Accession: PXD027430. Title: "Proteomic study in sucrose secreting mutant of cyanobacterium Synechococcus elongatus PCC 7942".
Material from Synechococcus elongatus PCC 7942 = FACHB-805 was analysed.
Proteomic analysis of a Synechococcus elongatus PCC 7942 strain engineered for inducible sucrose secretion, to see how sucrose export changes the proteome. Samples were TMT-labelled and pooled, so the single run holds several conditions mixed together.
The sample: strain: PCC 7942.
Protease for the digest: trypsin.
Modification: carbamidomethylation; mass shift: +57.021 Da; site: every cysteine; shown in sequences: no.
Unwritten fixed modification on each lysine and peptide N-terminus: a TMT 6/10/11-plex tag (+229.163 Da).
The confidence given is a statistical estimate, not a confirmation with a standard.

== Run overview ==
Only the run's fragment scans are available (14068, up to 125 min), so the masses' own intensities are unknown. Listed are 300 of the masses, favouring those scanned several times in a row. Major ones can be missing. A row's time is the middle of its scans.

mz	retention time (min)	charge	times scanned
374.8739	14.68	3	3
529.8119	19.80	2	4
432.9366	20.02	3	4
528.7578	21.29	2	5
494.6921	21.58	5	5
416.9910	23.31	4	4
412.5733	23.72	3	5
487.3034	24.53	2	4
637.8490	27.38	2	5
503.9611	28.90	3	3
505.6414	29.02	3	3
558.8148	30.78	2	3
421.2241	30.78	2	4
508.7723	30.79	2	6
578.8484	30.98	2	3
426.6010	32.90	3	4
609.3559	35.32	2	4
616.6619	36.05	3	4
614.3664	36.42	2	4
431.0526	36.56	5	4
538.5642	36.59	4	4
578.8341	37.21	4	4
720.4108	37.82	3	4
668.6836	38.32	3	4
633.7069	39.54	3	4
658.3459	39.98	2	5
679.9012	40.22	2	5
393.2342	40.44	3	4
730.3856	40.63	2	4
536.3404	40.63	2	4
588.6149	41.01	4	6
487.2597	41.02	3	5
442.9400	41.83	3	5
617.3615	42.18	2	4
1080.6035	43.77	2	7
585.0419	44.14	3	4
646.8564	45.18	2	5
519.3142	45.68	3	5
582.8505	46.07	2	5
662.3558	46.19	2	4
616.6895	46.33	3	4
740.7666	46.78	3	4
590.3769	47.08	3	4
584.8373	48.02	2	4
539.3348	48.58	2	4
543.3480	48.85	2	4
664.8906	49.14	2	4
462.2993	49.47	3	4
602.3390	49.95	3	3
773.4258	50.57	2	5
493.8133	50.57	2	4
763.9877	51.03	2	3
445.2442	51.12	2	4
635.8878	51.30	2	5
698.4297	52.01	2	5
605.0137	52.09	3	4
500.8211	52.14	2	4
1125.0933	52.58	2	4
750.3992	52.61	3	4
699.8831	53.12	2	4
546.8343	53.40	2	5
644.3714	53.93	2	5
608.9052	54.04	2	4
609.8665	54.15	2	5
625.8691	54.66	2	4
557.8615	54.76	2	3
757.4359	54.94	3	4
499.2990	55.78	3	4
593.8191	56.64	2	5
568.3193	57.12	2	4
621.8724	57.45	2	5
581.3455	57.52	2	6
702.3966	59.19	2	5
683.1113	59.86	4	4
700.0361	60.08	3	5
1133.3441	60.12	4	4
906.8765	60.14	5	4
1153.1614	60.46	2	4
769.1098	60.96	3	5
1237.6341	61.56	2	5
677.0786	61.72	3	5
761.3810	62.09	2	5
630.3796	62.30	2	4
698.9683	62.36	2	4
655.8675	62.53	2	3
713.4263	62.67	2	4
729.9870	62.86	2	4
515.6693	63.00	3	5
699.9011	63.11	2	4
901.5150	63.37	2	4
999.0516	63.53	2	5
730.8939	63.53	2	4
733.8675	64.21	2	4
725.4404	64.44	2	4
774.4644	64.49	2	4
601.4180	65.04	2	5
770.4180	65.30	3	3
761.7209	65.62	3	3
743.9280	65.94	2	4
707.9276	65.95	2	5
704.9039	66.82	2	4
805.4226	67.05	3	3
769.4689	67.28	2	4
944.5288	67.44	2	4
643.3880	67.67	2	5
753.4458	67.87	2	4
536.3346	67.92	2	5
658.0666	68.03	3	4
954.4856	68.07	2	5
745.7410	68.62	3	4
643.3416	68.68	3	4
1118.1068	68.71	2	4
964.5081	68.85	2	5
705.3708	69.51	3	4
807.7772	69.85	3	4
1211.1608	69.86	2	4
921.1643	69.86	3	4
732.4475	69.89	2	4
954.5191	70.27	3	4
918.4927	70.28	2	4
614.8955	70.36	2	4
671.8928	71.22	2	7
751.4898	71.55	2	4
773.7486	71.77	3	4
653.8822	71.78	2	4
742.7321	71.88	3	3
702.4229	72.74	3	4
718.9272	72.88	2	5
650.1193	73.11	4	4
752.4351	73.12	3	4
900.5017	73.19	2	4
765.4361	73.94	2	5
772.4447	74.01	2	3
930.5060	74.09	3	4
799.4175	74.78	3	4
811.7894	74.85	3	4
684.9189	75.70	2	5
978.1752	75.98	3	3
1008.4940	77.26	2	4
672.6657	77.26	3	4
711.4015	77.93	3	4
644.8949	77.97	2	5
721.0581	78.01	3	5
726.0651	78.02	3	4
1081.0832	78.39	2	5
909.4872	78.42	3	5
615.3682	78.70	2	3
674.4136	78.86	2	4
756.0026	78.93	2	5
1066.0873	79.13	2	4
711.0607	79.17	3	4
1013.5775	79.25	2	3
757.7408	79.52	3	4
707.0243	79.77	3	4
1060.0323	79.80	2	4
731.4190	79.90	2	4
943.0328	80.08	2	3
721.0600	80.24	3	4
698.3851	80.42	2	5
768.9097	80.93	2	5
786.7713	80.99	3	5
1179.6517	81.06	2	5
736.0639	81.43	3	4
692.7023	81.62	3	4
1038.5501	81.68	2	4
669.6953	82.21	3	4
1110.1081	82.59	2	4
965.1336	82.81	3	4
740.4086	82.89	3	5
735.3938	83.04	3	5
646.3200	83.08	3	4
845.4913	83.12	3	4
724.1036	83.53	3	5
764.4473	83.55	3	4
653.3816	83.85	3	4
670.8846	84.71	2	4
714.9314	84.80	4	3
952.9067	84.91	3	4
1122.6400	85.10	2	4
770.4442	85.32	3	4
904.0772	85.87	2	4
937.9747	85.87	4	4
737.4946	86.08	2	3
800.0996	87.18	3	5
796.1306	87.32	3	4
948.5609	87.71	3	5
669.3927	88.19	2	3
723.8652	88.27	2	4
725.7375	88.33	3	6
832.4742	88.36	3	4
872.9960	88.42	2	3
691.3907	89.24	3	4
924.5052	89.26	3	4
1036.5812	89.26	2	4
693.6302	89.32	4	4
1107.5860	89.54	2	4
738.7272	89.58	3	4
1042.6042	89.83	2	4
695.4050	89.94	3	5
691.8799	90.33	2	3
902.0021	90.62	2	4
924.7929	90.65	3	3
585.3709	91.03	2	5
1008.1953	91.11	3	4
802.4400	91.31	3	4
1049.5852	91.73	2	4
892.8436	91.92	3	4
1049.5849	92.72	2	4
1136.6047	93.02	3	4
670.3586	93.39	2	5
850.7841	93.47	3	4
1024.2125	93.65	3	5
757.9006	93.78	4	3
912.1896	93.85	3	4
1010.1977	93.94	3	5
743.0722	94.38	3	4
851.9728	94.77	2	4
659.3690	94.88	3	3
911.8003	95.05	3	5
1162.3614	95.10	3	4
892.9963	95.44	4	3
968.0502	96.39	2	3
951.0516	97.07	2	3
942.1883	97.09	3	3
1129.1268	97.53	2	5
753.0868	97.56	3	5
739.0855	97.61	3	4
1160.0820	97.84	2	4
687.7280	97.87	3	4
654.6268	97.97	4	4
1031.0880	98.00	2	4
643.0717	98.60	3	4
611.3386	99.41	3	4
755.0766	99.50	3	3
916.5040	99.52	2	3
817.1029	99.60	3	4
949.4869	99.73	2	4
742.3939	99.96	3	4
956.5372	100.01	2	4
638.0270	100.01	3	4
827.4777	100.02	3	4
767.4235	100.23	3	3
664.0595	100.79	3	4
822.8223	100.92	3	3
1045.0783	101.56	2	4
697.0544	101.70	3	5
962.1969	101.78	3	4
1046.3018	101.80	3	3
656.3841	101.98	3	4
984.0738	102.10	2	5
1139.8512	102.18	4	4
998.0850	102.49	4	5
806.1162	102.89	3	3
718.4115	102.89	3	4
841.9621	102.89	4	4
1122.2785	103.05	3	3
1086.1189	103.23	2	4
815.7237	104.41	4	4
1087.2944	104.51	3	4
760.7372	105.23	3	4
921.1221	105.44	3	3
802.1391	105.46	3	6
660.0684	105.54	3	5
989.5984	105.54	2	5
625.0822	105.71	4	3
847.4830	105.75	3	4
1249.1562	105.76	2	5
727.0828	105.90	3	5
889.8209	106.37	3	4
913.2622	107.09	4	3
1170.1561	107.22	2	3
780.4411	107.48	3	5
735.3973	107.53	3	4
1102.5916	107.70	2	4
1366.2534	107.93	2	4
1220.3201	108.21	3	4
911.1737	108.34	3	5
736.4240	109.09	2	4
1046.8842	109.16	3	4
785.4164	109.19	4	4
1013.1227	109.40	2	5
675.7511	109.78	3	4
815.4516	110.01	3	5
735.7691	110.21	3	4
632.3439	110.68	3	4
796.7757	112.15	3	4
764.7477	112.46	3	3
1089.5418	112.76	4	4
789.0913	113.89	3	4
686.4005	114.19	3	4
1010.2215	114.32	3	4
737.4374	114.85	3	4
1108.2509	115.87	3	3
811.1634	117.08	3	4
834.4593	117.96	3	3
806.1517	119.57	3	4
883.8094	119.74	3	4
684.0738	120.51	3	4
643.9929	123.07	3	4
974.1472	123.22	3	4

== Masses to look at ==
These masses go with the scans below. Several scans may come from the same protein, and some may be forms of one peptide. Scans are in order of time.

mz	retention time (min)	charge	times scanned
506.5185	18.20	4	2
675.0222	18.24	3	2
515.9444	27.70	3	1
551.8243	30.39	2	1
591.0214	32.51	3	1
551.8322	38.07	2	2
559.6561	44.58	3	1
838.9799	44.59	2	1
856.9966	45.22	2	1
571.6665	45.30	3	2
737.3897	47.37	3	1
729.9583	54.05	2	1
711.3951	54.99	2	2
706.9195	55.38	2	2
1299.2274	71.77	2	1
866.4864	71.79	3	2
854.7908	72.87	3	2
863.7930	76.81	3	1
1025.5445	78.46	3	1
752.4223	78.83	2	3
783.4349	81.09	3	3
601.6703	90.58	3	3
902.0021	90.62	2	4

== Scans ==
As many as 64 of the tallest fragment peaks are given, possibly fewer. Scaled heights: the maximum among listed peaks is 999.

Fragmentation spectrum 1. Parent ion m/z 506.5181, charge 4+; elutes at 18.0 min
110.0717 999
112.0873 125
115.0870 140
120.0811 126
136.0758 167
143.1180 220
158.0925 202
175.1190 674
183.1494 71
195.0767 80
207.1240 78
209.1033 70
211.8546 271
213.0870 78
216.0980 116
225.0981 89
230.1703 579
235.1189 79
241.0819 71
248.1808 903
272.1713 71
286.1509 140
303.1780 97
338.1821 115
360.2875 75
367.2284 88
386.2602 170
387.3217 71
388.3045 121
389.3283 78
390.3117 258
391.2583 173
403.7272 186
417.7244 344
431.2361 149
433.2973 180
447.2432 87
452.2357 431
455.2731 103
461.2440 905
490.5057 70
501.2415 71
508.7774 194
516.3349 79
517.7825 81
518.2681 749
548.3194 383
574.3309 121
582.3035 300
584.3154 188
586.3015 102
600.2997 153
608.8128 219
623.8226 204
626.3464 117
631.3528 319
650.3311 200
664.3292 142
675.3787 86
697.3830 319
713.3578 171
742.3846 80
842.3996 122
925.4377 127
Shortlist:
#1 HSATAHSLETQISQQR 0.99
Peak identities: imm(H) 110.0717, imm(R-NH3) 112.0873, y1-NH3 158.0925, y1 175.1190, internal-AH 209.1033, internal-SQ 216.0980, internal-HS 225.0981, tag ion 230.1703, y2-NH3 286.1509, y2 303.1780, internal-HSL 338.1821, b1 367.2284, b6^2+ 417.7244, y3 431.2361, b7-H2O^2+ 452.2357, b7^2+ 461.2440, y4-NH3 501.2415, b8-H2O^2+ 508.7774, b8^2+ 517.7825, y4 518.2681, b9^2+ 582.3035, y10-H2O^2+ 586.3015, b10-H2O^2+ 623.8226, b4 626.3464, y5 631.3528, b5 697.3830, y6-NH3 742.3846

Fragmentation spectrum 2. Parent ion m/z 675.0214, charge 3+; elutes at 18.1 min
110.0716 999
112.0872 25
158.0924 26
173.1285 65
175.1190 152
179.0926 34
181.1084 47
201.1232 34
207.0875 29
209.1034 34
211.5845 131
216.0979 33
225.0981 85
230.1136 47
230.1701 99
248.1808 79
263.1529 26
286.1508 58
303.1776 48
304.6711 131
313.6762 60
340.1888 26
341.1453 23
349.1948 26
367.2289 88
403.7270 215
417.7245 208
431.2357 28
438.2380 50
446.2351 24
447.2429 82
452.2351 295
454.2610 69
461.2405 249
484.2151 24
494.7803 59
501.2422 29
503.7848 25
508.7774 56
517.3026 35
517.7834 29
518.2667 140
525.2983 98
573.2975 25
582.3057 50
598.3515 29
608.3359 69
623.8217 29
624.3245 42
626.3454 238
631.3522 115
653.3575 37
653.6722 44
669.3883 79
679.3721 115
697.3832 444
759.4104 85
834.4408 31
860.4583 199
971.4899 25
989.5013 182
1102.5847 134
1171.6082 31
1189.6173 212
The same neutral mass as scan 1, at another charge and at about the same time. Shared peaks include that scan's b7^2+, b8^2+, b9^2+, y1, y2, y3, y4 and y5.
Shortlist:
#1 HSATAHSLETQISQQR 0.99
Peak identities: imm(H) 110.0716, imm(R-NH3) 112.0872, y1-NH3 158.0924, internal-SL-CO 173.1285, y1 175.1190, internal-AH-CO 181.1084, internal-SL 201.1232, internal-HS-H2O 207.0875, internal-AH 209.1034, internal-SQ 216.0979, internal-HS 225.0981, internal-TQ 230.1136, tag ion 230.1701, b3^2+ 263.1529, y2-NH3 286.1508, y2 303.1776, b4-H2O^2+ 304.6711, b4^2+ 313.6762, b5-H2O^2+ 340.1888, b5^2+ 349.1948, b1 367.2289, b6^2+ 417.7245, y3 431.2357, b7-H2O^2+ 452.2351, b2 454.2610, b7^2+ 461.2405, y4-NH3 501.2422, b8-H2O^2+ 508.7774, b8^2+ 517.7834, y4 518.2667, b3 525.2983, b9-H2O^2+ 573.2975, b9^2+ 582.3057, a4 598.3515, b4-H2O 608.3359, b10-H2O^2+ 623.8217, b10-H2O^2+ iso1 624.3245, b4 626.3454, y5 631.3522, a5 669.3883, b5-H2O 679.3721, b5 697.3832, y6 759.4104, b6 834.4408, y7 860.4583, y8-H2O 971.4899, y8 989.5013, y9 1102.5847, y10-H2O 1171.6082, y10 1189.6173

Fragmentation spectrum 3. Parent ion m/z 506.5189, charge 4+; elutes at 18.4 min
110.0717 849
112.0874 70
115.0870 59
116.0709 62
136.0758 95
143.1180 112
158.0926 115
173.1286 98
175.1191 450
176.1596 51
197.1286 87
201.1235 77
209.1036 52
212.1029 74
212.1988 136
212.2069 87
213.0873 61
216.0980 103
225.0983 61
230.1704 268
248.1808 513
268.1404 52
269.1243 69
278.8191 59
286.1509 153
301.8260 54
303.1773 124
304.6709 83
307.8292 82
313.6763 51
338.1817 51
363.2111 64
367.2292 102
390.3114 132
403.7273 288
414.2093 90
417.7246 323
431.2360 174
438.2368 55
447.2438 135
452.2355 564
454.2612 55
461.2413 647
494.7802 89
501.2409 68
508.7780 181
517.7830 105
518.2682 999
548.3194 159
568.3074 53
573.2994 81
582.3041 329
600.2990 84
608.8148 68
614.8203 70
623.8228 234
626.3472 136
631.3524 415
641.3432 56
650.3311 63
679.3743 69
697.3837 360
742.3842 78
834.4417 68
Same precursor as scan 1 and at about the same time. The peaks in common include scan 1's b7^2+, b8^2+, b9^2+, y1, y2, y3, y4 and y5.
Shortlist:
#1 HSATAHSLETQISQQR 0.99
Peak identities: imm(H) 110.0717, imm(R-NH3) 112.0874, y1-NH3 158.0926, internal-SL-CO 173.1286, y1 175.1191, internal-SL 201.1235, internal-AH 209.1036, internal-SQ 216.0980, internal-HS 225.0983, tag ion 230.1704, b6^3+ 278.8191, y2-NH3 286.1509, y2 303.1773, b4-H2O^2+ 304.6709, b7^3+ 307.8292, b4^2+ 313.6763, internal-HSL 338.1817, b1 367.2292, y3-NH3 414.2093, b6^2+ 417.7246, y3 431.2360, b7-H2O^2+ 452.2355, b2 454.2612, b7^2+ 461.2413, y4-NH3 501.2409, b8-H2O^2+ 508.7780, b8^2+ 517.7830, y4 518.2682, b9-H2O^2+ 573.2994, b9^2+ 582.3041, b10-H2O^2+ 623.8228, b4 626.3472, y5 631.3524, b5-H2O 679.3743, b5 697.3837, y6-NH3 742.3842, b6 834.4417

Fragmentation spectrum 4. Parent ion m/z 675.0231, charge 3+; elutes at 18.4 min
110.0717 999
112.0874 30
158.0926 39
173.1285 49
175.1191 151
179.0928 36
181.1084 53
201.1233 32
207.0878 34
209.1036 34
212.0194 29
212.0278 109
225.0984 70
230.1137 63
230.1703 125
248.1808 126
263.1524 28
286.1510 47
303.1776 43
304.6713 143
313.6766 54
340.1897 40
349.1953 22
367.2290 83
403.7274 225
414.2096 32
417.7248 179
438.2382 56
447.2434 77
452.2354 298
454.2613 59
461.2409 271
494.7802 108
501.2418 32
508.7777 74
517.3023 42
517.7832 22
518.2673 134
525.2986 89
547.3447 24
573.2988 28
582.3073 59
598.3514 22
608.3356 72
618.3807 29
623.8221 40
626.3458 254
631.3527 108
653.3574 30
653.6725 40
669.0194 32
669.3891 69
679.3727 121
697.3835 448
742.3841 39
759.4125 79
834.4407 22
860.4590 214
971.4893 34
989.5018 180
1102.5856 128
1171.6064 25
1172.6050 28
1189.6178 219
The same neutral mass as scan 3, in a different charge state and at about the same time. The peaks in common include that scan's b6^2+, b7^2+, b8^2+, b9^2+, y1, y2, y4 and y5.
Shortlist:
#1 HSATAHSLETQISQQR 0.99
Peak identities: imm(H) 110.0717, imm(R-NH3) 112.0874, y1-NH3 158.0926, internal-SL-CO 173.1285, y1 175.1191, internal-AH-CO 181.1084, internal-SL 201.1233, internal-HS-H2O 207.0878, internal-AH 209.1036, internal-HS 225.0984, internal-TQ 230.1137, tag ion 230.1703, b3^2+ 263.1524, y2-NH3 286.1510, y2 303.1776, b4-H2O^2+ 304.6713, b4^2+ 313.6766, b5-H2O^2+ 340.1897, b5^2+ 349.1953, b1 367.2290, y3-NH3 414.2096, b6^2+ 417.7248, b7-H2O^2+ 452.2354, b2 454.2613, b7^2+ 461.2409, y4-NH3 501.2418, b8-H2O^2+ 508.7777, b8^2+ 517.7832, y4 518.2673, b3 525.2986, b9-H2O^2+ 573.2988, b9^2+ 582.3073, a4 598.3514, b4-H2O 608.3356, b10-H2O^2+ 623.8221, b4 626.3458, y5 631.3527, prec-H2O^3+ 669.0194, a5 669.3891, b5-H2O 679.3727, b5 697.3835, y6-NH3 742.3841, y6 759.4125, b6 834.4407, y7 860.4590, y8-H2O 971.4893, y8 989.5018, y9 1102.5856, y10-H2O 1171.6064, y10-H2O iso1 1172.6050, y10 1189.6178

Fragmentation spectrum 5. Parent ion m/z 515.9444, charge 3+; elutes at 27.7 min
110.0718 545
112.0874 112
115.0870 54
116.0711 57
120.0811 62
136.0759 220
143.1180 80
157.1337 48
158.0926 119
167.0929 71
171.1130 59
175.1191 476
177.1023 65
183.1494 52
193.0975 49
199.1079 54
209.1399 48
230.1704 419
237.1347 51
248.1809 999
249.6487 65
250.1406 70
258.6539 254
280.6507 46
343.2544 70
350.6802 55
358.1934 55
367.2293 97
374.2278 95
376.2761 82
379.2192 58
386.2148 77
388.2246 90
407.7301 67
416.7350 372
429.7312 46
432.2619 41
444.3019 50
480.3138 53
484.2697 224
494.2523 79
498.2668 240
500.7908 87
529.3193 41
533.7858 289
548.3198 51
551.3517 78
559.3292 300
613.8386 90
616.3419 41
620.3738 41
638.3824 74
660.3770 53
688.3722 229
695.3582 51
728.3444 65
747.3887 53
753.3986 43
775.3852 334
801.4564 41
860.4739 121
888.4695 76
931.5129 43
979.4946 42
Shortlist:
#1 LTDELNDQGRR 0.99
Peak identities: imm(R-NH3) 112.0874, y1-NH3 158.0926, y1 175.1191, tag ion 230.1704, y4-NH3^2+ 250.1406, y4^2+ 258.6539, b1 343.2544, y7^2+ 429.7312, b2 444.3019, y8^2+ 494.2523, b3 559.3292, a4 660.3770, b4 688.3722, y6-NH3 728.3444, b5 801.4564

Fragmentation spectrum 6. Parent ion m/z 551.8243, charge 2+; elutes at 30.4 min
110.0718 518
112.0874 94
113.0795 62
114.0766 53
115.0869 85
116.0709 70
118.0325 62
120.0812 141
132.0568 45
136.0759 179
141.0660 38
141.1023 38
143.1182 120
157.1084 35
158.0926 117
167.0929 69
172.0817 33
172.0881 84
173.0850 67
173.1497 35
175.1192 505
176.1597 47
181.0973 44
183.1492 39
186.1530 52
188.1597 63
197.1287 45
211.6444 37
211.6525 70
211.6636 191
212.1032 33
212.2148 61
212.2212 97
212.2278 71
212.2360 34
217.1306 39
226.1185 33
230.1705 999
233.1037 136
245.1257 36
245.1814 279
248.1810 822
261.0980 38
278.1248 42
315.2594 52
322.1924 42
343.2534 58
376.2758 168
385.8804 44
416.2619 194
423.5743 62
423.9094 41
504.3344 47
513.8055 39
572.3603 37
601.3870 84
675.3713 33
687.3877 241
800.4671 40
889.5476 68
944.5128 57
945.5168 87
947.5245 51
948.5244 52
Shortlist:
#1 LTQDLQR 0.95
Peak identities: imm(R-NH3) 112.0874, y1-H2O 157.1084, y1-NH3 158.0926, y1 175.1192, tag ion 230.1705, a1 315.2594, b1 343.2534, y3 416.2619, b3 572.3603, b4 687.3877, b5 800.4671

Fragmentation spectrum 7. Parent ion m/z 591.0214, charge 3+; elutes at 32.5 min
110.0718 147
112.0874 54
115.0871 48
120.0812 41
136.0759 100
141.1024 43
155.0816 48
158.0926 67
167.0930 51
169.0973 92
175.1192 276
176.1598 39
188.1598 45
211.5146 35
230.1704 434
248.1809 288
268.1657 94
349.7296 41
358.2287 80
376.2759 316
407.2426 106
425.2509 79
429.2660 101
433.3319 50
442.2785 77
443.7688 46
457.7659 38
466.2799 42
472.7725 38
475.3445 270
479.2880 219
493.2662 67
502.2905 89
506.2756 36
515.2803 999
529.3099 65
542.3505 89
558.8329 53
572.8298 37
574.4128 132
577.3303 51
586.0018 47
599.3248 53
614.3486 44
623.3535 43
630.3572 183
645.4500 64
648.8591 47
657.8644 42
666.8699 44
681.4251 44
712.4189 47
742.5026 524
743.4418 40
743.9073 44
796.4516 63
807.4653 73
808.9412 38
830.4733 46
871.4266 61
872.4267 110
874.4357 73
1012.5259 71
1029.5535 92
Shortlist:
#1 QALRDTDPAVVK 0.99
Peak identities: imm(R-NH3) 112.0874, internal-PA-CO 141.1024, internal-PA 169.0973, tag ion 230.1704, internal-PAV 268.1657, b4^2+ 349.7296, b1 358.2287, y1 376.2759, b5^2+ 407.2426, b2 429.2660, b6^2+ 457.7659, y2 475.3445, b7-H2O^2+ 506.2756, b7^2+ 515.2803, b3 542.3505, y3 574.4128, b9^2+ 599.3248, y4 645.4500, b10^2+ 648.8591, b4-NH3 681.4251, y5 742.5026, b5-NH3 796.4516, b7-NH3 1012.5259, b7 1029.5535
Likely also present: TRLETNSITSPGLR (3+, m/z 592.01): y1 175.1192, y4 442.2785, y5 529.3099, y6 630.3572, y7 743.4418, y8 830.4733

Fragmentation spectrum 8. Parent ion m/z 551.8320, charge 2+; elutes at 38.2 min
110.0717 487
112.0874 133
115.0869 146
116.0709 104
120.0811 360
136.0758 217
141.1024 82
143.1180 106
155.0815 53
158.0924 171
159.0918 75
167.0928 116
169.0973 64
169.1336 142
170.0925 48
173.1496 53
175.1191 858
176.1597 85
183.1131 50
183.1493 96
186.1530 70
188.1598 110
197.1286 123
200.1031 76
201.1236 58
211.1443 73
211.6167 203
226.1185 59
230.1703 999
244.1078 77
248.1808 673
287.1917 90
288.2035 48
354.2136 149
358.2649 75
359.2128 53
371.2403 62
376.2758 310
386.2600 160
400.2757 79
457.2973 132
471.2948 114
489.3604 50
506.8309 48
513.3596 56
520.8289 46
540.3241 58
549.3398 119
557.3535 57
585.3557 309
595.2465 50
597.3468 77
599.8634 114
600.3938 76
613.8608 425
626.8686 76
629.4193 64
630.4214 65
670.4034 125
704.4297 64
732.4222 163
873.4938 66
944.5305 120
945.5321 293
Shortlist:
#1 GVAQFPVR 0.99
Peak identities: imm(R-NH3) 112.0874, imm(F) 120.0811, y1-NH3 158.0924, y1 175.1191, tag ion 230.1703, b1 287.1917, y3-NH3 354.2136, a2 358.2649, y3 371.2403, b2 386.2600, b3 457.2973, b4 585.3557, a5 704.4297, b5 732.4222

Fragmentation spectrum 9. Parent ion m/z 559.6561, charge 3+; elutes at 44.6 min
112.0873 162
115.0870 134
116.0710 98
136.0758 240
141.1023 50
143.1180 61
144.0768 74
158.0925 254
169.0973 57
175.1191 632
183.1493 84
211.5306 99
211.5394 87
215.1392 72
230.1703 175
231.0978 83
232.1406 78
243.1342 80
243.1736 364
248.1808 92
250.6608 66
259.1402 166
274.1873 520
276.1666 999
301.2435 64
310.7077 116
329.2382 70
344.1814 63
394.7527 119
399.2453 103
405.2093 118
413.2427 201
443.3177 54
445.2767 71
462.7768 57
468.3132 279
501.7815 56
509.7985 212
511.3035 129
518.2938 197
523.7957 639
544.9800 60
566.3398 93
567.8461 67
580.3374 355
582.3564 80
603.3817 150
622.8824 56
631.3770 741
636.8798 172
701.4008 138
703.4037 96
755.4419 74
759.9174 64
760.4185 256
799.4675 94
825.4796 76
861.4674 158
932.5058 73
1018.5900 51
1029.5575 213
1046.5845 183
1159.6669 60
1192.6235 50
Shortlist:
#1 VRYPATELLETR 0.99
Peak identities: imm(R-NH3) 112.0873, imm(Y) 136.0758, internal-PA-CO 141.1023, y1-NH3 158.0925, internal-PA 169.0973, y1 175.1191, internal-EL-CO 215.1392, tag ion 230.1703, internal-TE 231.0978, internal-EL 243.1342, b2^2+ 243.1736, y2-NH3 259.1402, y2 276.1666, a1 301.2435, b1 329.2382, internal-TEL 344.1814, y3 405.2093, b2-NH3 468.3132, y4 518.2938, b7^2+ 523.7957, b8^2+ 580.3374, y5 631.3770, b9^2+ 636.8798, b10^2+ 701.4008, y6 760.4185, b5-NH3 799.4675, y7 861.4674, y8 932.5058, a7 1018.5900, y9 1029.5575, b7 1046.5845, b8 1159.6669, y10 1192.6235

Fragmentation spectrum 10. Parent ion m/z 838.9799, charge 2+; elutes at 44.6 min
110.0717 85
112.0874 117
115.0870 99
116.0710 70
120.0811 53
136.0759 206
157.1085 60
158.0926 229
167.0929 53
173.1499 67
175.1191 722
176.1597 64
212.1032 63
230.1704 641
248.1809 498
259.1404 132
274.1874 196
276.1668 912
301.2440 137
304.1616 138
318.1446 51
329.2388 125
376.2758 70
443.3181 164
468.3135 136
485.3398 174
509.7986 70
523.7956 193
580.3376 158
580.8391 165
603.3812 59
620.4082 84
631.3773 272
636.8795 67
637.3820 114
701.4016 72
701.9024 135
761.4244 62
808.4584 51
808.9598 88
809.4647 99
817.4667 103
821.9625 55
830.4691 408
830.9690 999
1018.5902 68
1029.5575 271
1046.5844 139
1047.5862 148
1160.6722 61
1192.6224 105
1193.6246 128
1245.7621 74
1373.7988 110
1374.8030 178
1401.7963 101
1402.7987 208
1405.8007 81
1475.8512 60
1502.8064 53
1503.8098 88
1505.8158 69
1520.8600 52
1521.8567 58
Same neutral mass as scan 9, at another charge and at about the same time. Recurring here: that scan's b8^2+, b9^2+, b10^2+, y1, y2, y5, y9 and y10.
Shortlist:
#1 VRYPATELLETR 0.99
Peak identities: imm(R-NH3) 112.0874, imm(Y) 136.0759, y1-H2O 157.1085, y1-NH3 158.0926, y1 175.1191, tag ion 230.1704, y2-NH3 259.1404, y2 276.1668, a1 301.2440, b1 329.2388, b2-NH3 468.3135, b2 485.3398, b7^2+ 523.7956, b8^2+ 580.3376, b8^2+ iso1 580.8391, a3 620.4082, y5 631.3773, b9^2+ 636.8795, b10^2+ 701.4016, prec-NH3^2+ 830.4691, a7 1018.5902, y9 1029.5575, b7 1046.5844, b7 iso1 1047.5862, y10 1192.6224, y10 iso1 1193.6246, a10 1373.7988, a10 iso1 1374.8030, b10 1401.7963

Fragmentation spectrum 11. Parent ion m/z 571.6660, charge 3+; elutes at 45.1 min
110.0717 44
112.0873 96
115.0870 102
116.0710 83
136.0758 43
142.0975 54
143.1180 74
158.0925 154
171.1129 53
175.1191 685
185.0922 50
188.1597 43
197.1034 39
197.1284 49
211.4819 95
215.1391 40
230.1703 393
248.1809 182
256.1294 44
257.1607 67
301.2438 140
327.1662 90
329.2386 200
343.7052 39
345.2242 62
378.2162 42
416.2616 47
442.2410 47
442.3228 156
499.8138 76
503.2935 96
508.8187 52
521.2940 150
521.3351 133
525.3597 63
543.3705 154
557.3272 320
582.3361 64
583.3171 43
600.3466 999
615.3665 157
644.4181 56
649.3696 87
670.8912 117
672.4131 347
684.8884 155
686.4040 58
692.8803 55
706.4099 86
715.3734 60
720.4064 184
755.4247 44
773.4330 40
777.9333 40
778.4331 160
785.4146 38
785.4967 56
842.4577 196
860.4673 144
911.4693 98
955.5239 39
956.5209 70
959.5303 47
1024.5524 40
Shortlist:
#1 VLTELGRDPSAAVR 0.99
Peak identities: imm(R-NH3) 112.0873, internal-LG-CO 143.1180, y1-NH3 158.0925, internal-LG 171.1129, y1 175.1191, internal-PS 185.0922, internal-LT-H2O 197.1284, internal-LT 215.1391, tag ion 230.1703, internal-PSA 256.1294, y2-NH3 257.1607, a1 301.2438, internal-PSAA 327.1662, b1 329.2386, y3 345.2242, y4 416.2616, internal-LGRD 442.2410, b2 442.3228, b7^2+ 499.8138, y5 503.2935, y10^2+ 521.2940, b3-H2O 525.3597, b3 543.3705, b8^2+ 557.3272, y6-H2O 582.3361, y6-NH3 583.3171, y6 600.3466, a4 644.4181, b10^2+ 649.3696, b4 672.4131, b11^2+ 684.8884, y13^2+ 692.8803, y7 715.3734, b12^2+ 720.4064, b5 785.4967, y9-NH3 911.4693, y10-NH3 1024.5524

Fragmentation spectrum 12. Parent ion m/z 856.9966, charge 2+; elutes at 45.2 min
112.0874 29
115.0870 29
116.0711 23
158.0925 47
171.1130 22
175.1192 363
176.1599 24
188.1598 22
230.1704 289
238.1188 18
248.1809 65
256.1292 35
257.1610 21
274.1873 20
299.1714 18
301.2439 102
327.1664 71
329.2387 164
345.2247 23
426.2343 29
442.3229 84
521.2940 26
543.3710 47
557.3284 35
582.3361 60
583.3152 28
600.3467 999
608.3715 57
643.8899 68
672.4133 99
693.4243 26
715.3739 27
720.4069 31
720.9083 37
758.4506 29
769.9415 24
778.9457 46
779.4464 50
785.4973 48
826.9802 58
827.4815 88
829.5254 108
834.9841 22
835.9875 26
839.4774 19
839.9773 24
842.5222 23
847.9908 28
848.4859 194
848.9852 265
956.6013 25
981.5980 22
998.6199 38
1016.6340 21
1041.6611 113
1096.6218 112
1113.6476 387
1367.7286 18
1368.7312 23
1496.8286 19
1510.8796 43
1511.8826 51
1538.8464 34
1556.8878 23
Same neutral mass as scan 11, at another charge and at about the same time. Recurring here: that scan's b5, b8^2+, b12^2+, y1, y3, y6, y7 and y10^2+.
Shortlist:
#1 VLTELGRDPSAAVR 0.99
Peak identities: imm(R-NH3) 112.0874, y1-NH3 158.0925, internal-LG 171.1130, y1 175.1192, tag ion 230.1704, internal-PSA-H2O 238.1188, internal-PSA 256.1292, y2-NH3 257.1610, y2 274.1873, a1 301.2439, internal-PSAA 327.1664, b1 329.2387, y3 345.2247, internal-PSAAV 426.2343, b2 442.3229, y10^2+ 521.2940, b3 543.3710, b8^2+ 557.3284, y6-H2O 582.3361, y6-NH3 583.3152, y6 600.3467, b4 672.4133, y7 715.3739, b12^2+ 720.4069, b12^2+ iso1 720.9083, b13^2+ 769.9415, b5 785.4973, b6 842.5222, prec-H2O^2+ 847.9908, prec-NH3^2+ 848.4859, prec-NH3^2+ iso1 848.9852, b7-NH3 981.5980, b7 998.6199, b8-NH3 1096.6218, b8 1113.6476, y13-NH3 1367.7286, y13-NH3 iso1 1368.7312

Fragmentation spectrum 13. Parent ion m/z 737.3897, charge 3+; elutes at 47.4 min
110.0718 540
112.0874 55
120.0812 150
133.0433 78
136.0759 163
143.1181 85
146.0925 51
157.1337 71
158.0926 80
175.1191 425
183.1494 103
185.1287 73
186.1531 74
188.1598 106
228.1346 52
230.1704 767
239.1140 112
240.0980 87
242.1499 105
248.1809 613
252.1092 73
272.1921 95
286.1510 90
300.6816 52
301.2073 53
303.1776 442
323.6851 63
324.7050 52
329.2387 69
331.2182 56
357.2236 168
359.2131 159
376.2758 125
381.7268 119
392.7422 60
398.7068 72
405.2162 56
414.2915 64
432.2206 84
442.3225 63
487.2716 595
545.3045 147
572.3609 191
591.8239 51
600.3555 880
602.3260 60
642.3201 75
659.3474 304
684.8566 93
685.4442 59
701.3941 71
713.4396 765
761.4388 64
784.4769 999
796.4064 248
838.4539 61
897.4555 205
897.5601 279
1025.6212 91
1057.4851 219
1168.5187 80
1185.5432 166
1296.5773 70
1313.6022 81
Shortlist:
#1 EQILALQQCTHNLEQR 0.99
Peak identities: imm(H) 110.0718, imm(R-NH3) 112.0874, imm(C(cam)) 133.0433, internal-LA-CO 157.1337, y1-NH3 158.0926, y1 175.1191, internal-LA 185.1287, internal-NL 228.1346, tag ion 230.1704, internal-TH 239.1140, internal-QI 242.1499, internal-HN 252.1092, y2-NH3 286.1510, y2 303.1776, a1 331.2182, b1 359.2131, y6^2+ 398.7068, y3 432.2206, b2 487.2716, y4 545.3045, a3 572.3609, b3 600.3555, y5-NH3 642.3201, y5 659.3474, a4 685.4442, b4 713.4396, b5 784.4769, y6 796.4064, y7 897.4555, b6 897.5601, b7 1025.6212, y8 1057.4851, y9-NH3 1168.5187, y9 1185.5432, y10-NH3 1296.5773, y10 1313.6022

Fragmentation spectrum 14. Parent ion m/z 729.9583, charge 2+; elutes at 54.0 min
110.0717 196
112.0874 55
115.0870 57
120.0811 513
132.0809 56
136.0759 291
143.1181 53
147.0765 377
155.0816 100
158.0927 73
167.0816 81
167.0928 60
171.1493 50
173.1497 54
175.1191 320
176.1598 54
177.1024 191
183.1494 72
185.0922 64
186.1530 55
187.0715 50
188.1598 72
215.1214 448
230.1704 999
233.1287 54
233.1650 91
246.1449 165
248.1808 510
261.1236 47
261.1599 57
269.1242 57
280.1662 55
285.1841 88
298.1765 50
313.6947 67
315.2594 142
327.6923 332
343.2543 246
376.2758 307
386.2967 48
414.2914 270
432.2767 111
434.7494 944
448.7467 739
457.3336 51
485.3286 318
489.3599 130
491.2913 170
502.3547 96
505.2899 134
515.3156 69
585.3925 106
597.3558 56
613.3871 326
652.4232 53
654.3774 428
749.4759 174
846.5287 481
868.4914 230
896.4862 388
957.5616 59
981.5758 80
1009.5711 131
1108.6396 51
Shortlist:
#1 LAAQPPYLK 0.99
Peak identities: imm(Y) 136.0759, tag ion 230.1704, a1 315.2594, b1 343.2543, y1 376.2758, a2 386.2967, b2 414.2914, a3 457.3336, b3 485.3286, y2 489.3599, a4 585.3925, b4 613.3871, y3 652.4232, y4 749.4759, y5 846.5287, y6-NH3 957.5616

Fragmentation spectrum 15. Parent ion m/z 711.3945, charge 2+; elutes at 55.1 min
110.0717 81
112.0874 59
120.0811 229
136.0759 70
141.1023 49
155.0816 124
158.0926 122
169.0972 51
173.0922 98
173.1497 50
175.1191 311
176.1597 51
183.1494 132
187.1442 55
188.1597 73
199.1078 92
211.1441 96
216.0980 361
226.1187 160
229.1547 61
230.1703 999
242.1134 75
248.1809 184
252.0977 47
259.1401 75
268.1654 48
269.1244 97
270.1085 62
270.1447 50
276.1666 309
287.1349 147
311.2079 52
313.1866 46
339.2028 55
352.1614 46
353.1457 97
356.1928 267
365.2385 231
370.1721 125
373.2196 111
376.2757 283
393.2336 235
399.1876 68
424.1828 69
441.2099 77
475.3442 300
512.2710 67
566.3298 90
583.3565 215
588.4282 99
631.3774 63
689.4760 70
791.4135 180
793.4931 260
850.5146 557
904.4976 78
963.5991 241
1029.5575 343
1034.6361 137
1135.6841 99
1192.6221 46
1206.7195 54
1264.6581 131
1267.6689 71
Relative to scan 10, the neutral mass is about 255.17 Da lighter. The peaks in common include that scan's y1, y2, y5 and y9. Moved by the same mass: that scan's b7 to 791.4135 (b5 here).
Shortlist:
#1 YPATELLETR 0.99
Peak identities: imm(R-NH3) 112.0874, imm(Y) 136.0759, y1-NH3 158.0926, y1 175.1191, tag ion 230.1703, y2-NH3 259.1401, internal-PAT 270.1447, y2 276.1666, a1 365.2385, b1 393.2336, internal-PATE 399.1876, internal-PATEL 512.2710, y5 631.3774, b5 791.4135, b6 904.4976, y9 1029.5575

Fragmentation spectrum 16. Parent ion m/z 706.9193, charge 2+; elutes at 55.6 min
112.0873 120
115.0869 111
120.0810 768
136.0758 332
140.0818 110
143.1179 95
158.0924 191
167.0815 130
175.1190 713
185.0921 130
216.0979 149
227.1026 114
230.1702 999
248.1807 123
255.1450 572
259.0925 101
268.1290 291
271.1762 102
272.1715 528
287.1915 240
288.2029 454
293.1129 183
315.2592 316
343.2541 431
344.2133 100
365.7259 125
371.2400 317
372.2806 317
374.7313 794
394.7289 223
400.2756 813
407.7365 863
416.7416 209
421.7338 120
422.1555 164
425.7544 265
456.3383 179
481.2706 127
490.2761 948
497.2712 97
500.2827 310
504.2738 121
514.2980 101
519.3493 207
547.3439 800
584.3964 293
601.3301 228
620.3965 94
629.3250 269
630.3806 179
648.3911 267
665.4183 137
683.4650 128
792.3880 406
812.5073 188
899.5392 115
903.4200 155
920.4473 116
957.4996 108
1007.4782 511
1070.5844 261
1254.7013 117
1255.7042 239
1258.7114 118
Shortlist:
#1 IIQVESPELR 0.99
Peak identities: imm(R-NH3) 112.0873, y1-NH3 158.0924, y1 175.1190, tag ion 230.1702, y2-NH3 271.1762, y2 288.2029, a1 315.2592, b1 343.2541, b2 456.3383, y4-NH3 497.2712, y4 514.2980, b3 584.3964, y5 601.3301, b4 683.4650, b5 812.5073, b6 899.5392, y8 957.4996, y9 1070.5844

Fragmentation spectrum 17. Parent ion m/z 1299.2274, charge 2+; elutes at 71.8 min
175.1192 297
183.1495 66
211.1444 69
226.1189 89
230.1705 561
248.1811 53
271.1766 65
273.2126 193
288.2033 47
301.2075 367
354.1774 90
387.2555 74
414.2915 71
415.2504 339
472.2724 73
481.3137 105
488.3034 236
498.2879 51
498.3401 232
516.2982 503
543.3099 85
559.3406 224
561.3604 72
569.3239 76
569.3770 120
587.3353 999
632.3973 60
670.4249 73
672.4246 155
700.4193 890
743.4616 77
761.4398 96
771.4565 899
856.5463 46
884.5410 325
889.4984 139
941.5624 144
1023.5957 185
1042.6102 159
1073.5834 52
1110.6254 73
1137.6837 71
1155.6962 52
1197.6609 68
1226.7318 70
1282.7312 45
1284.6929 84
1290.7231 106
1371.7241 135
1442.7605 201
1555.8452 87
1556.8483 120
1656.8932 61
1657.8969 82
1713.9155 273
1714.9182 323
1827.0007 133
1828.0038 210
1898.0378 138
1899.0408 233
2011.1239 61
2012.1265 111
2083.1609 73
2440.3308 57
Shortlist:
#1 ANTALALGTIASSSSPQQTAPILR 0.99
Peak identities: y1 175.1192, internal-PI-CO 183.1495, internal-PI 211.1444, internal-PQ 226.1189, tag ion 230.1705, y2-NH3 271.1766, a1 273.2126, y2 288.2033, b1 301.2075, internal-PQQ 354.1774, a2 387.2555, b2 415.2504, y4-NH3 481.3137, a3 488.3034, b3-H2O 498.2879, y4 498.3401, b3 516.2982, a4 559.3406, b4-H2O 569.3239, y5 569.3770, b4 587.3353, y6 670.4249, a5 672.4246, b5 700.4193, a6 743.4616, b6 771.4565, a7 856.5463, b7 884.5410, b8 941.5624, y9 1023.5957, b9 1042.6102, y10 1110.6254, b10-H2O 1137.6837, b10 1155.6962, y11 1197.6609, b11 1226.7318, y12 1284.6929, prec-NH3^2+ 1290.7231, y13 1371.7241, y14 1442.7605, y15 1555.8452, b15-H2O 1556.8483, y16 1656.8932, y16 iso1 1657.8969, y17 1713.9155, y17 iso1 1714.9182, y18 1827.0007, y18 iso1 1828.0038, y19 1898.0378, y19 iso1 1899.0408, y20 2011.1239, y20 iso1 2012.1265

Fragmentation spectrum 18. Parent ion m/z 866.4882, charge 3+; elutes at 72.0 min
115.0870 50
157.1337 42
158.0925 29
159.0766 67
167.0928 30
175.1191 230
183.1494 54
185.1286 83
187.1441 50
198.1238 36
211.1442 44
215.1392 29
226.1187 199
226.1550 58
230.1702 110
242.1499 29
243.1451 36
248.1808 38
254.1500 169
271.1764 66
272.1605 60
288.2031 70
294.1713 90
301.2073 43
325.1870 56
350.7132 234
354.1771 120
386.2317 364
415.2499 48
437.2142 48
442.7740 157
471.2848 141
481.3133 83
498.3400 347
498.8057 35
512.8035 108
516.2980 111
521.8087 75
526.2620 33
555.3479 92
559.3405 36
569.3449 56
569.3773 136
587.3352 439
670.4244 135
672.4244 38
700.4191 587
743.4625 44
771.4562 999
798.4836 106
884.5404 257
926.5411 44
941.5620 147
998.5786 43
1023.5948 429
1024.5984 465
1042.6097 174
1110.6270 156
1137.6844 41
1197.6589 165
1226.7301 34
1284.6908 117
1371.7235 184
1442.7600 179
The same neutral mass as scan 17, in a different charge state and at about the same time. The peaks in common include that scan's y5, y6, y9, y10, y11, y12, y13 and y14.
Shortlist:
#1 ANTALALGTIASSSSPQQTAPILR 0.99
Peak identities: internal-AL-CO 157.1337, y1-NH3 158.0925, internal-GT 159.0766, y1 175.1191, internal-PI-CO 183.1494, internal-AL 185.1286, internal-TI-CO 187.1441, internal-PQ-CO 198.1238, internal-PI 211.1442, internal-TI 215.1392, internal-PQ 226.1187, tag ion 230.1702, internal-ALG 242.1499, internal-LGT-H2O 254.1500, y2-NH3 271.1764, internal-LGT 272.1605, y2 288.2031, b1 301.2073, internal-PQQ 354.1771, b2 415.2499, y4-NH3 481.3133, y4 498.3400, b3 516.2980, internal-PQQTA 526.2620, a4 559.3405, y5 569.3773, b4 587.3352, y6 670.4244, a5 672.4244, b5 700.4191, a6 743.4625, b6 771.4562, y7 798.4836, b7 884.5404, y8 926.5411, b8 941.5620, y9 1023.5948, b9-H2O 1024.5984, b9 1042.6097, y10 1110.6270, b10-H2O 1137.6844, y11 1197.6589, b11 1226.7301, y12 1284.6908, y13 1371.7235, y14 1442.7600

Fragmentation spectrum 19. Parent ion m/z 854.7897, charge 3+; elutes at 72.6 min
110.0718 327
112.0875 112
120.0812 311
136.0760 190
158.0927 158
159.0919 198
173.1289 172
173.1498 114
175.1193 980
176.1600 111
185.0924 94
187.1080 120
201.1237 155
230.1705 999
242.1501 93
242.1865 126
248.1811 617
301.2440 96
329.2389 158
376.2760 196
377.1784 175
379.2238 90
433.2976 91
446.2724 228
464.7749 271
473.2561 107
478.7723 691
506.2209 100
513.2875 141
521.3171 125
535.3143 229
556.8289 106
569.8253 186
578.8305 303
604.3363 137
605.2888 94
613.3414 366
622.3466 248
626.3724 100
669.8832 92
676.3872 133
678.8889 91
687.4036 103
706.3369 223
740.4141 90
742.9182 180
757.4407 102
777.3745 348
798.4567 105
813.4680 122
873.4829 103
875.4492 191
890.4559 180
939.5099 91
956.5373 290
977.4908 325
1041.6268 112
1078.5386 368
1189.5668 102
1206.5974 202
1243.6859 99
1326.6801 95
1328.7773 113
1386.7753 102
Shortlist:
#1 RELEAQISSLQTSLATVESDR 0.99
Peak identities: imm(R-NH3) 112.0875, y1-NH3 158.0927, internal-IS-CO 173.1289, y1 175.1193, internal-IS 201.1237, tag ion 230.1705, internal-QI 242.1501, y3 377.1784, b4^2+ 379.2238, b6^2+ 478.7723, y4 506.2209, b7^2+ 535.3143, b8-H2O^2+ 569.8253, b8^2+ 578.8305, y5 605.2888, b9-H2O^2+ 613.3414, b9^2+ 622.3466, b10-H2O^2+ 669.8832, b10^2+ 678.8889, y6 706.3369, b4-NH3 740.4141, b11^2+ 742.9182, b4 757.4407, y7 777.3745, y8 890.4559, b6-NH3 939.5099, b6 956.5373, y9 977.4908, y10 1078.5386, y11-NH3 1189.5668, y11 1206.5974, b9 1243.6859

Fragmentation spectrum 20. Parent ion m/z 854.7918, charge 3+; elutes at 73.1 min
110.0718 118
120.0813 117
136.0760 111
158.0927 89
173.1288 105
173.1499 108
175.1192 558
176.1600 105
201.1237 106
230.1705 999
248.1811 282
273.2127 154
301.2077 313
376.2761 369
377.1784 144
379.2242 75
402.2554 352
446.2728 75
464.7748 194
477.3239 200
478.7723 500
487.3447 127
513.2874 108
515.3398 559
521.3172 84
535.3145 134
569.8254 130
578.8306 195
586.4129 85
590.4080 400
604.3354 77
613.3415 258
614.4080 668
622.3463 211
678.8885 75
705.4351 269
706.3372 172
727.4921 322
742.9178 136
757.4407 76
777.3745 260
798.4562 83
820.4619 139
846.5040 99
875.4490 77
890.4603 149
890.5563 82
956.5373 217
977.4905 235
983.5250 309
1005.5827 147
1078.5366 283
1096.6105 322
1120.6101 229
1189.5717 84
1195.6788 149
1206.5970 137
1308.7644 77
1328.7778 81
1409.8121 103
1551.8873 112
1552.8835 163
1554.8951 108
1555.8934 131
Same precursor as scan 19 and at about the same time. The peaks in common include scan 19's y1, y3, y6, y7, y8, y9, y10 and y11.
Shortlist:
#1 RELEAQISSLQTSLATVESDR 0.99
Peak identities: y1-NH3 158.0927, y1 175.1192, tag ion 230.1705, y3 377.1784, b4^2+ 379.2242, b6^2+ 478.7723, b7^2+ 535.3145, b8-H2O^2+ 569.8254, b8^2+ 578.8306, b9-H2O^2+ 613.3415, b9^2+ 622.3463, b10^2+ 678.8885, y6 706.3372, b11^2+ 742.9178, b4 757.4407, y7 777.3745, y8 890.4603, b6 956.5373, y9 977.4905, y10 1078.5366, y11-NH3 1189.5717, y11 1206.5970
Likely also present: ATLVIYDDLTK (2+, m/z 855.51): y1 376.2761, b2 402.2554, y2 477.3239, b3 515.3398, y3 590.4080, b4 614.4080, y4 705.4351, b5 727.4921, y5 820.4619, b6 890.5563, y6 983.5250, b7 1005.5827, y7 1096.6105, b8 1120.6101, y8 1195.6788, y9 1308.7644, y10 1409.8121

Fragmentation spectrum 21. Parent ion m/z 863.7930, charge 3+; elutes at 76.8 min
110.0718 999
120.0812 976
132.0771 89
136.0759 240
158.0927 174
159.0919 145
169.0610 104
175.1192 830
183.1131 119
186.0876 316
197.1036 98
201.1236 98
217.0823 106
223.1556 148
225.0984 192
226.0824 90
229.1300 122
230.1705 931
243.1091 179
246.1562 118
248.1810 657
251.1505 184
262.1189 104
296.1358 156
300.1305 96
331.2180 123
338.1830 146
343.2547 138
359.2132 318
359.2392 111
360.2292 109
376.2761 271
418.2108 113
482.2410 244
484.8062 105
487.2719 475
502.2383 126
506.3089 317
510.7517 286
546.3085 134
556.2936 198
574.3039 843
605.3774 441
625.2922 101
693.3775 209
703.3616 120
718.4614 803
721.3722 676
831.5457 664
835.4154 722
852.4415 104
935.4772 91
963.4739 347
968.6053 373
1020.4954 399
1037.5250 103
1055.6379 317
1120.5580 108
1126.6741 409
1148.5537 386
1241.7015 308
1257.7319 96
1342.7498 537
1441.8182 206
Shortlist:
#1 EQSFNQGQVTDASHLIVFLAR 0.99
Peak identities: imm(H) 110.0718, imm(F) 120.0812, y1-NH3 158.0927, y1 175.1192, internal-VT-H2O 183.1131, internal-QG 186.0876, internal-SH-CO 197.1036, internal-VT 201.1236, internal-TD 217.0823, internal-HL-CO 223.1556, internal-SH 225.0984, y2-NH3 229.1300, tag ion 230.1705, internal-NQ 243.1091, y2 246.1562, internal-HL 251.1505, internal-FN 262.1189, internal-ASH 296.1358, internal-NQG 300.1305, a1 331.2180, internal-SHL 338.1830, b1 359.2132, y3 359.2392, internal-IVF 360.2292, y8^2+ 484.8062, b2 487.2719, y4 506.3089, a3 546.3085, b3-H2O 556.2936, b3 574.3039, y5 605.3774, a4 693.3775, b4-H2O 703.3616, y6 718.4614, b4 721.3722, y7 831.5457, b5 835.4154, a6 935.4772, b6 963.4739, y8 968.6053, b7 1020.4954, y9 1055.6379, a8 1120.5580, y10 1126.6741, b8 1148.5537, y11 1241.7015, y12 1342.7498, y13 1441.8182

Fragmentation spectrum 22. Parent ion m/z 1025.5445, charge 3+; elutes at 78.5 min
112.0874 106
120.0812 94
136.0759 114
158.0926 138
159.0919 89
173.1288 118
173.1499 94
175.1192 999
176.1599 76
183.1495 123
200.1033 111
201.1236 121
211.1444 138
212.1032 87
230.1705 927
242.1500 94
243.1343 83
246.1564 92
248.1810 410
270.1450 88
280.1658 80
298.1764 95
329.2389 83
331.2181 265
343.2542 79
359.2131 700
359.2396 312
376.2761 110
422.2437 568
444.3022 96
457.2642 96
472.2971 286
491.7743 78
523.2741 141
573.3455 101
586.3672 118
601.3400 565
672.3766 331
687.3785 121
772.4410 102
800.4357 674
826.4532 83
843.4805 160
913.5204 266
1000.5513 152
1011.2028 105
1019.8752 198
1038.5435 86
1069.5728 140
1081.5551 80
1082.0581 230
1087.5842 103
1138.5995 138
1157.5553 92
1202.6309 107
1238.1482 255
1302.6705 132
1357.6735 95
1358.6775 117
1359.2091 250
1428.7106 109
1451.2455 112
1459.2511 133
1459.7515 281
Shortlist:
#1 ELEAQISSLQTSLATVESDRQAELAR 0.99
Peak identities: imm(R-NH3) 112.0874, y1-NH3 158.0926, internal-IS-CO 173.1288, y1 175.1192, internal-AQ 200.1033, internal-IS 201.1236, tag ion 230.1705, internal-QI 242.1500, internal-LE 243.1343, y2 246.1564, y5^2+ 280.1658, a1 331.2181, b1 359.2131, y3 359.2396, y7^2+ 422.2437, a2 444.3022, b2 472.2971, y9^2+ 523.2741, a3 573.3455, b3 601.3400, b4 672.3766, y6 687.3785, a5 772.4410, b5 800.4357, y7-NH3 826.4532, y7 843.4805, b6 913.5204, b7 1000.5513, prec-NH3^3+ 1019.8752, b8-H2O 1069.5728, y20^2+ 1081.5551, b8 1087.5842, y10-NH3 1157.5553, y12-NH3 1357.6735, y12-NH3 iso1 1358.6775, y13-NH3 1428.7106

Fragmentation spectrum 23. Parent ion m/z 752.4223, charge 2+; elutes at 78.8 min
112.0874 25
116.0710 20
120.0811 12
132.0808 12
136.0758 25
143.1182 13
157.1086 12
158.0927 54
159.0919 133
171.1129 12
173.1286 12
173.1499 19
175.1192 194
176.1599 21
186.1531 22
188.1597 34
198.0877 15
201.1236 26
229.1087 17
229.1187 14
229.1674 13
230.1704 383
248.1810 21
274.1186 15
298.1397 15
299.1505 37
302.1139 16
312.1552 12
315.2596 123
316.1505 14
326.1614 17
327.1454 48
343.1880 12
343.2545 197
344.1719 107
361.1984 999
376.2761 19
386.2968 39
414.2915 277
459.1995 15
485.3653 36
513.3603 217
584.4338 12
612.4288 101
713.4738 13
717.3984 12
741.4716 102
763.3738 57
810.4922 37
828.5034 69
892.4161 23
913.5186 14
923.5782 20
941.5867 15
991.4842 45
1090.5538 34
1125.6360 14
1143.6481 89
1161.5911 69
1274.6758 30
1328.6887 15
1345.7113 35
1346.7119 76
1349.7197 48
Shortlist:
#1 LAVVESLSDWR 0.99
Peak identities: imm(R-NH3) 112.0874, internal-AV-CO 143.1182, y1-H2O 157.1086, y1-NH3 158.0927, imm(W) 159.0919, internal-AV 171.1129, internal-SL-CO 173.1286, y1 175.1192, internal-SL 201.1236, internal-VE 229.1187, tag ion 230.1704, internal-DW-CO 274.1186, internal-VES-H2O 298.1397, internal-DW 302.1139, a1 315.2596, internal-VES 316.1505, y2-H2O 343.1880, b1 343.2545, y2-NH3 344.1719, y2 361.1984, a2 386.2968, b2 414.2915, y3-NH3 459.1995, a3 485.3653, b3 513.3603, a4 584.4338, b4 612.4288, a5 713.4738, b5 741.4716, y6 763.3738, b6-H2O 810.4922, b6 828.5034, y7 892.4161, b7-H2O 923.5782, b7 941.5867, y8 991.4842, y9 1090.5538, b9-H2O 1125.6360, b9 1143.6481, y10 1161.5911

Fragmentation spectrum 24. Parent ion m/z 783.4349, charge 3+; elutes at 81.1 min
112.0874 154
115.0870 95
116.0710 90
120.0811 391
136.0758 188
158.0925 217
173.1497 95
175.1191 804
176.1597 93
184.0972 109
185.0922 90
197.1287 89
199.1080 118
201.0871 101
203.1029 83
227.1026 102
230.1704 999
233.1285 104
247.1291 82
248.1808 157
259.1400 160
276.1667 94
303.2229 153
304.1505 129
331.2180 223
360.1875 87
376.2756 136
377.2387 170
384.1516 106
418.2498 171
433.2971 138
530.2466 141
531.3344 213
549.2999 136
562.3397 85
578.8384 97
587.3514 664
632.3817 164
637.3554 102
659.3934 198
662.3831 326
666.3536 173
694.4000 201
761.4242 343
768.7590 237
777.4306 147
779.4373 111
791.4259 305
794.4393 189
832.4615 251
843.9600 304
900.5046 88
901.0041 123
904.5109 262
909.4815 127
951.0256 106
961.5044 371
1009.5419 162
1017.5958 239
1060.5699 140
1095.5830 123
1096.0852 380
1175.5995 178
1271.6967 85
Shortlist:
#1 TSLTEAEVDRLIELTATTR 0.99
Peak identities: imm(R-NH3) 112.0874, y1-NH3 158.0925, y1 175.1191, internal-TT-H2O 185.0922, internal-EA 201.0871, internal-TT 203.1029, tag ion 230.1704, y2-NH3 259.1400, y2 276.1667, a1 303.2229, b1 331.2180, y3-NH3 360.1875, b2 418.2498, b3 531.3344, y5 549.2999, y10-NH3^2+ 578.8384, y10^2+ 587.3514, b4 632.3817, y6 662.3831, b10^2+ 666.3536, y12^2+ 694.4000, b5 761.4242, prec-H2O^3+ 777.4306, b12^2+ 779.4373, y7 791.4259, y14^2+ 794.4393, b6 832.4615, b13^2+ 843.9600, b14^2+ 900.5046, b14^2+ iso1 901.0041, y8 904.5109, y16^2+ 909.4815, b15^2+ 951.0256, b7 961.5044, y18^2+ 1009.5419, y9 1017.5958, b8 1060.5699, b9 1175.5995, y11-NH3 1271.6967

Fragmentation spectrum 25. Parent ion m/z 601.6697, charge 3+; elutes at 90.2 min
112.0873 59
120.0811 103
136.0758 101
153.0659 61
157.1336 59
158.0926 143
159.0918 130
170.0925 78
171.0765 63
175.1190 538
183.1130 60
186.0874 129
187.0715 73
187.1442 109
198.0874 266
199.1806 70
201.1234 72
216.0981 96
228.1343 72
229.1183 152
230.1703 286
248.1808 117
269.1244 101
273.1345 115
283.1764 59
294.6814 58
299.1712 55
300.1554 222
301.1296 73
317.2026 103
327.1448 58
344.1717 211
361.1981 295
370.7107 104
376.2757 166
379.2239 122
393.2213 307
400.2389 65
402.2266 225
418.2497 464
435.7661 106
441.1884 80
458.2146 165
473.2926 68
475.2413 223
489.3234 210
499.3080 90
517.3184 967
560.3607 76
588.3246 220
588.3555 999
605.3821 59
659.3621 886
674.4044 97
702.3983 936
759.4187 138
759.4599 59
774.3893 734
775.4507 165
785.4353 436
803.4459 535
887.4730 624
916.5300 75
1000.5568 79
Shortlist:
#1 STVANTLLDALNWR 0.99
Peak identities: imm(R-NH3) 112.0873, y1-NH3 158.0926, imm(W) 159.0918, y1 175.1190, internal-TV-H2O 183.1130, internal-AN 186.0874, internal-DA 187.0715, internal-NT-H2O 198.0874, internal-TV 201.1234, internal-NT 216.0981, internal-LN 228.1343, internal-LD 229.1183, tag ion 230.1703, internal-NW-CO 273.1345, internal-ALN 299.1712, internal-LDA 300.1554, internal-NW 301.1296, b1 317.2026, y2-NH3 344.1717, y2 361.1981, b2-H2O 400.2389, b2 418.2497, y3-NH3 458.2146, y3 475.2413, a3 489.3234, b3-H2O 499.3080, b3 517.3184, a4 560.3607, y4 588.3246, b4 588.3555, y5 659.3621, a5 674.4044, b5 702.3983, y6 774.3893, a6 775.4507, b6-H2O 785.4353, b6 803.4459, y7 887.4730, b7 916.5300, y8 1000.5568

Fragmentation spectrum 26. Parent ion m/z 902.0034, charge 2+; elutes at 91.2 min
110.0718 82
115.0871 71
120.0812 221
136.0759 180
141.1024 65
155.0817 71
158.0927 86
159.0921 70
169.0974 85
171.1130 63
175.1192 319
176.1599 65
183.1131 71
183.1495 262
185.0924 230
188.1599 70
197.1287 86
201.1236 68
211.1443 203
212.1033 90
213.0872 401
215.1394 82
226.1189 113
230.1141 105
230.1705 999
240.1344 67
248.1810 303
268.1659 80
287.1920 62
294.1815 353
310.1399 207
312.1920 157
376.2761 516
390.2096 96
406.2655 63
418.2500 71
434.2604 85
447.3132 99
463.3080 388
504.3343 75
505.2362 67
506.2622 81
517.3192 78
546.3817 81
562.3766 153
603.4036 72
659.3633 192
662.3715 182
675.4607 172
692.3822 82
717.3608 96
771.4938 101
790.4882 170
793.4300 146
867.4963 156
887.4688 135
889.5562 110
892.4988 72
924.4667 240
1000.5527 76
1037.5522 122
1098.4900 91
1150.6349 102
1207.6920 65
The same neutral mass as scan 25, at another charge. Recurring here: scan 25's b2, b3, y1, y5, y7 and y8.
Shortlist:
#1 STVANTLLDALNWR 0.90
Peak identities: y1-NH3 158.0927, imm(W) 159.0921, y1 175.1192, tag ion 230.1705, b2 418.2500, b3 517.3192, y5 659.3633, y7 887.4688, y8 1000.5527

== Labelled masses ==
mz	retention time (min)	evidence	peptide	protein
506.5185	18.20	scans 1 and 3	HSATAHSLETQISQQR	mut3D
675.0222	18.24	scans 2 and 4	HSATAHSLETQISQQR	mut3D
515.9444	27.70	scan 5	LTDELNDQGRR	mut3D
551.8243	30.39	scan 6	LTQDLQR	mut3D
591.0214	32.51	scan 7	QALRDTDPAVVK	mut3D
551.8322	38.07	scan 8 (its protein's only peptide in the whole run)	GVAQFPVR	SUF system FeS assembly protein (Q31MA2) (rests on one peptide)
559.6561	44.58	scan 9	VRYPATELLETR	Nitroreductase (Q31MN0)
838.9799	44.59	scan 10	VRYPATELLETR	Nitroreductase (Q31MN0)
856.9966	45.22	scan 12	VLTELGRDPSAAVR	mut3D
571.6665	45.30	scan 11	VLTELGRDPSAAVR	mut3D
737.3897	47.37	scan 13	EQILALQQCTHNLEQR	mut3D
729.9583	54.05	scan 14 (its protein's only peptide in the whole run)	LAAQPPYLK	Uncharacterized protein SEF0032 (Q8KPR2) (rests on one peptide)
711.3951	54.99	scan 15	YPATELLETR	Nitroreductase (Q31MN0)
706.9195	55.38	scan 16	IIQVESPELR	Nitroreductase (Q31MN0)
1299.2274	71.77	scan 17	ANTALALGTIASSSSPQQTAPILR	mut3D
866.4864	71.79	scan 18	ANTALALGTIASSSSPQQTAPILR	mut3D
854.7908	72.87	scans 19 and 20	RELEAQISSLQTSLATVESDR	mut3D
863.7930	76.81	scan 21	EQSFNQGQVTDASHLIVFLAR	Nitroreductase (Q31MN0)
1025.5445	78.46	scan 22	ELEAQISSLQTSLATVESDRQAELAR	mut3D
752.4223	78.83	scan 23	LAVVESLSDWR	mut3D
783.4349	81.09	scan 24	TSLTEAEVDRLIELTATTR	Nitroreductase (Q31MN0)
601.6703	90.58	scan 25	STVANTLLDALNWR	Nitroreductase (Q31MN0)
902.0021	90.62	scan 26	STVANTLLDALNWR	Nitroreductase (Q31MN0)

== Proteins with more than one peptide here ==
- Scans 1, 2, 3, 4, 5, 6, 7, 11, 12, 13, 17, 18, 19, 20, 22 and 23: 10 peptides of Uncharacterized protein mut3D (mut3D, O05160). These scans cover residues 36-42, 47-57, 91-149, 217-265 and 275-286 of its 347 residues.
- Scans 9, 10, 15, 16, 21, 24, 25 and 26: 6 peptides of Nitroreductase (Synpcc7942_1659, Q31MN0). These scans cover residues 2-15, 53-62, 67-106 and 204-215 of its 215 residues.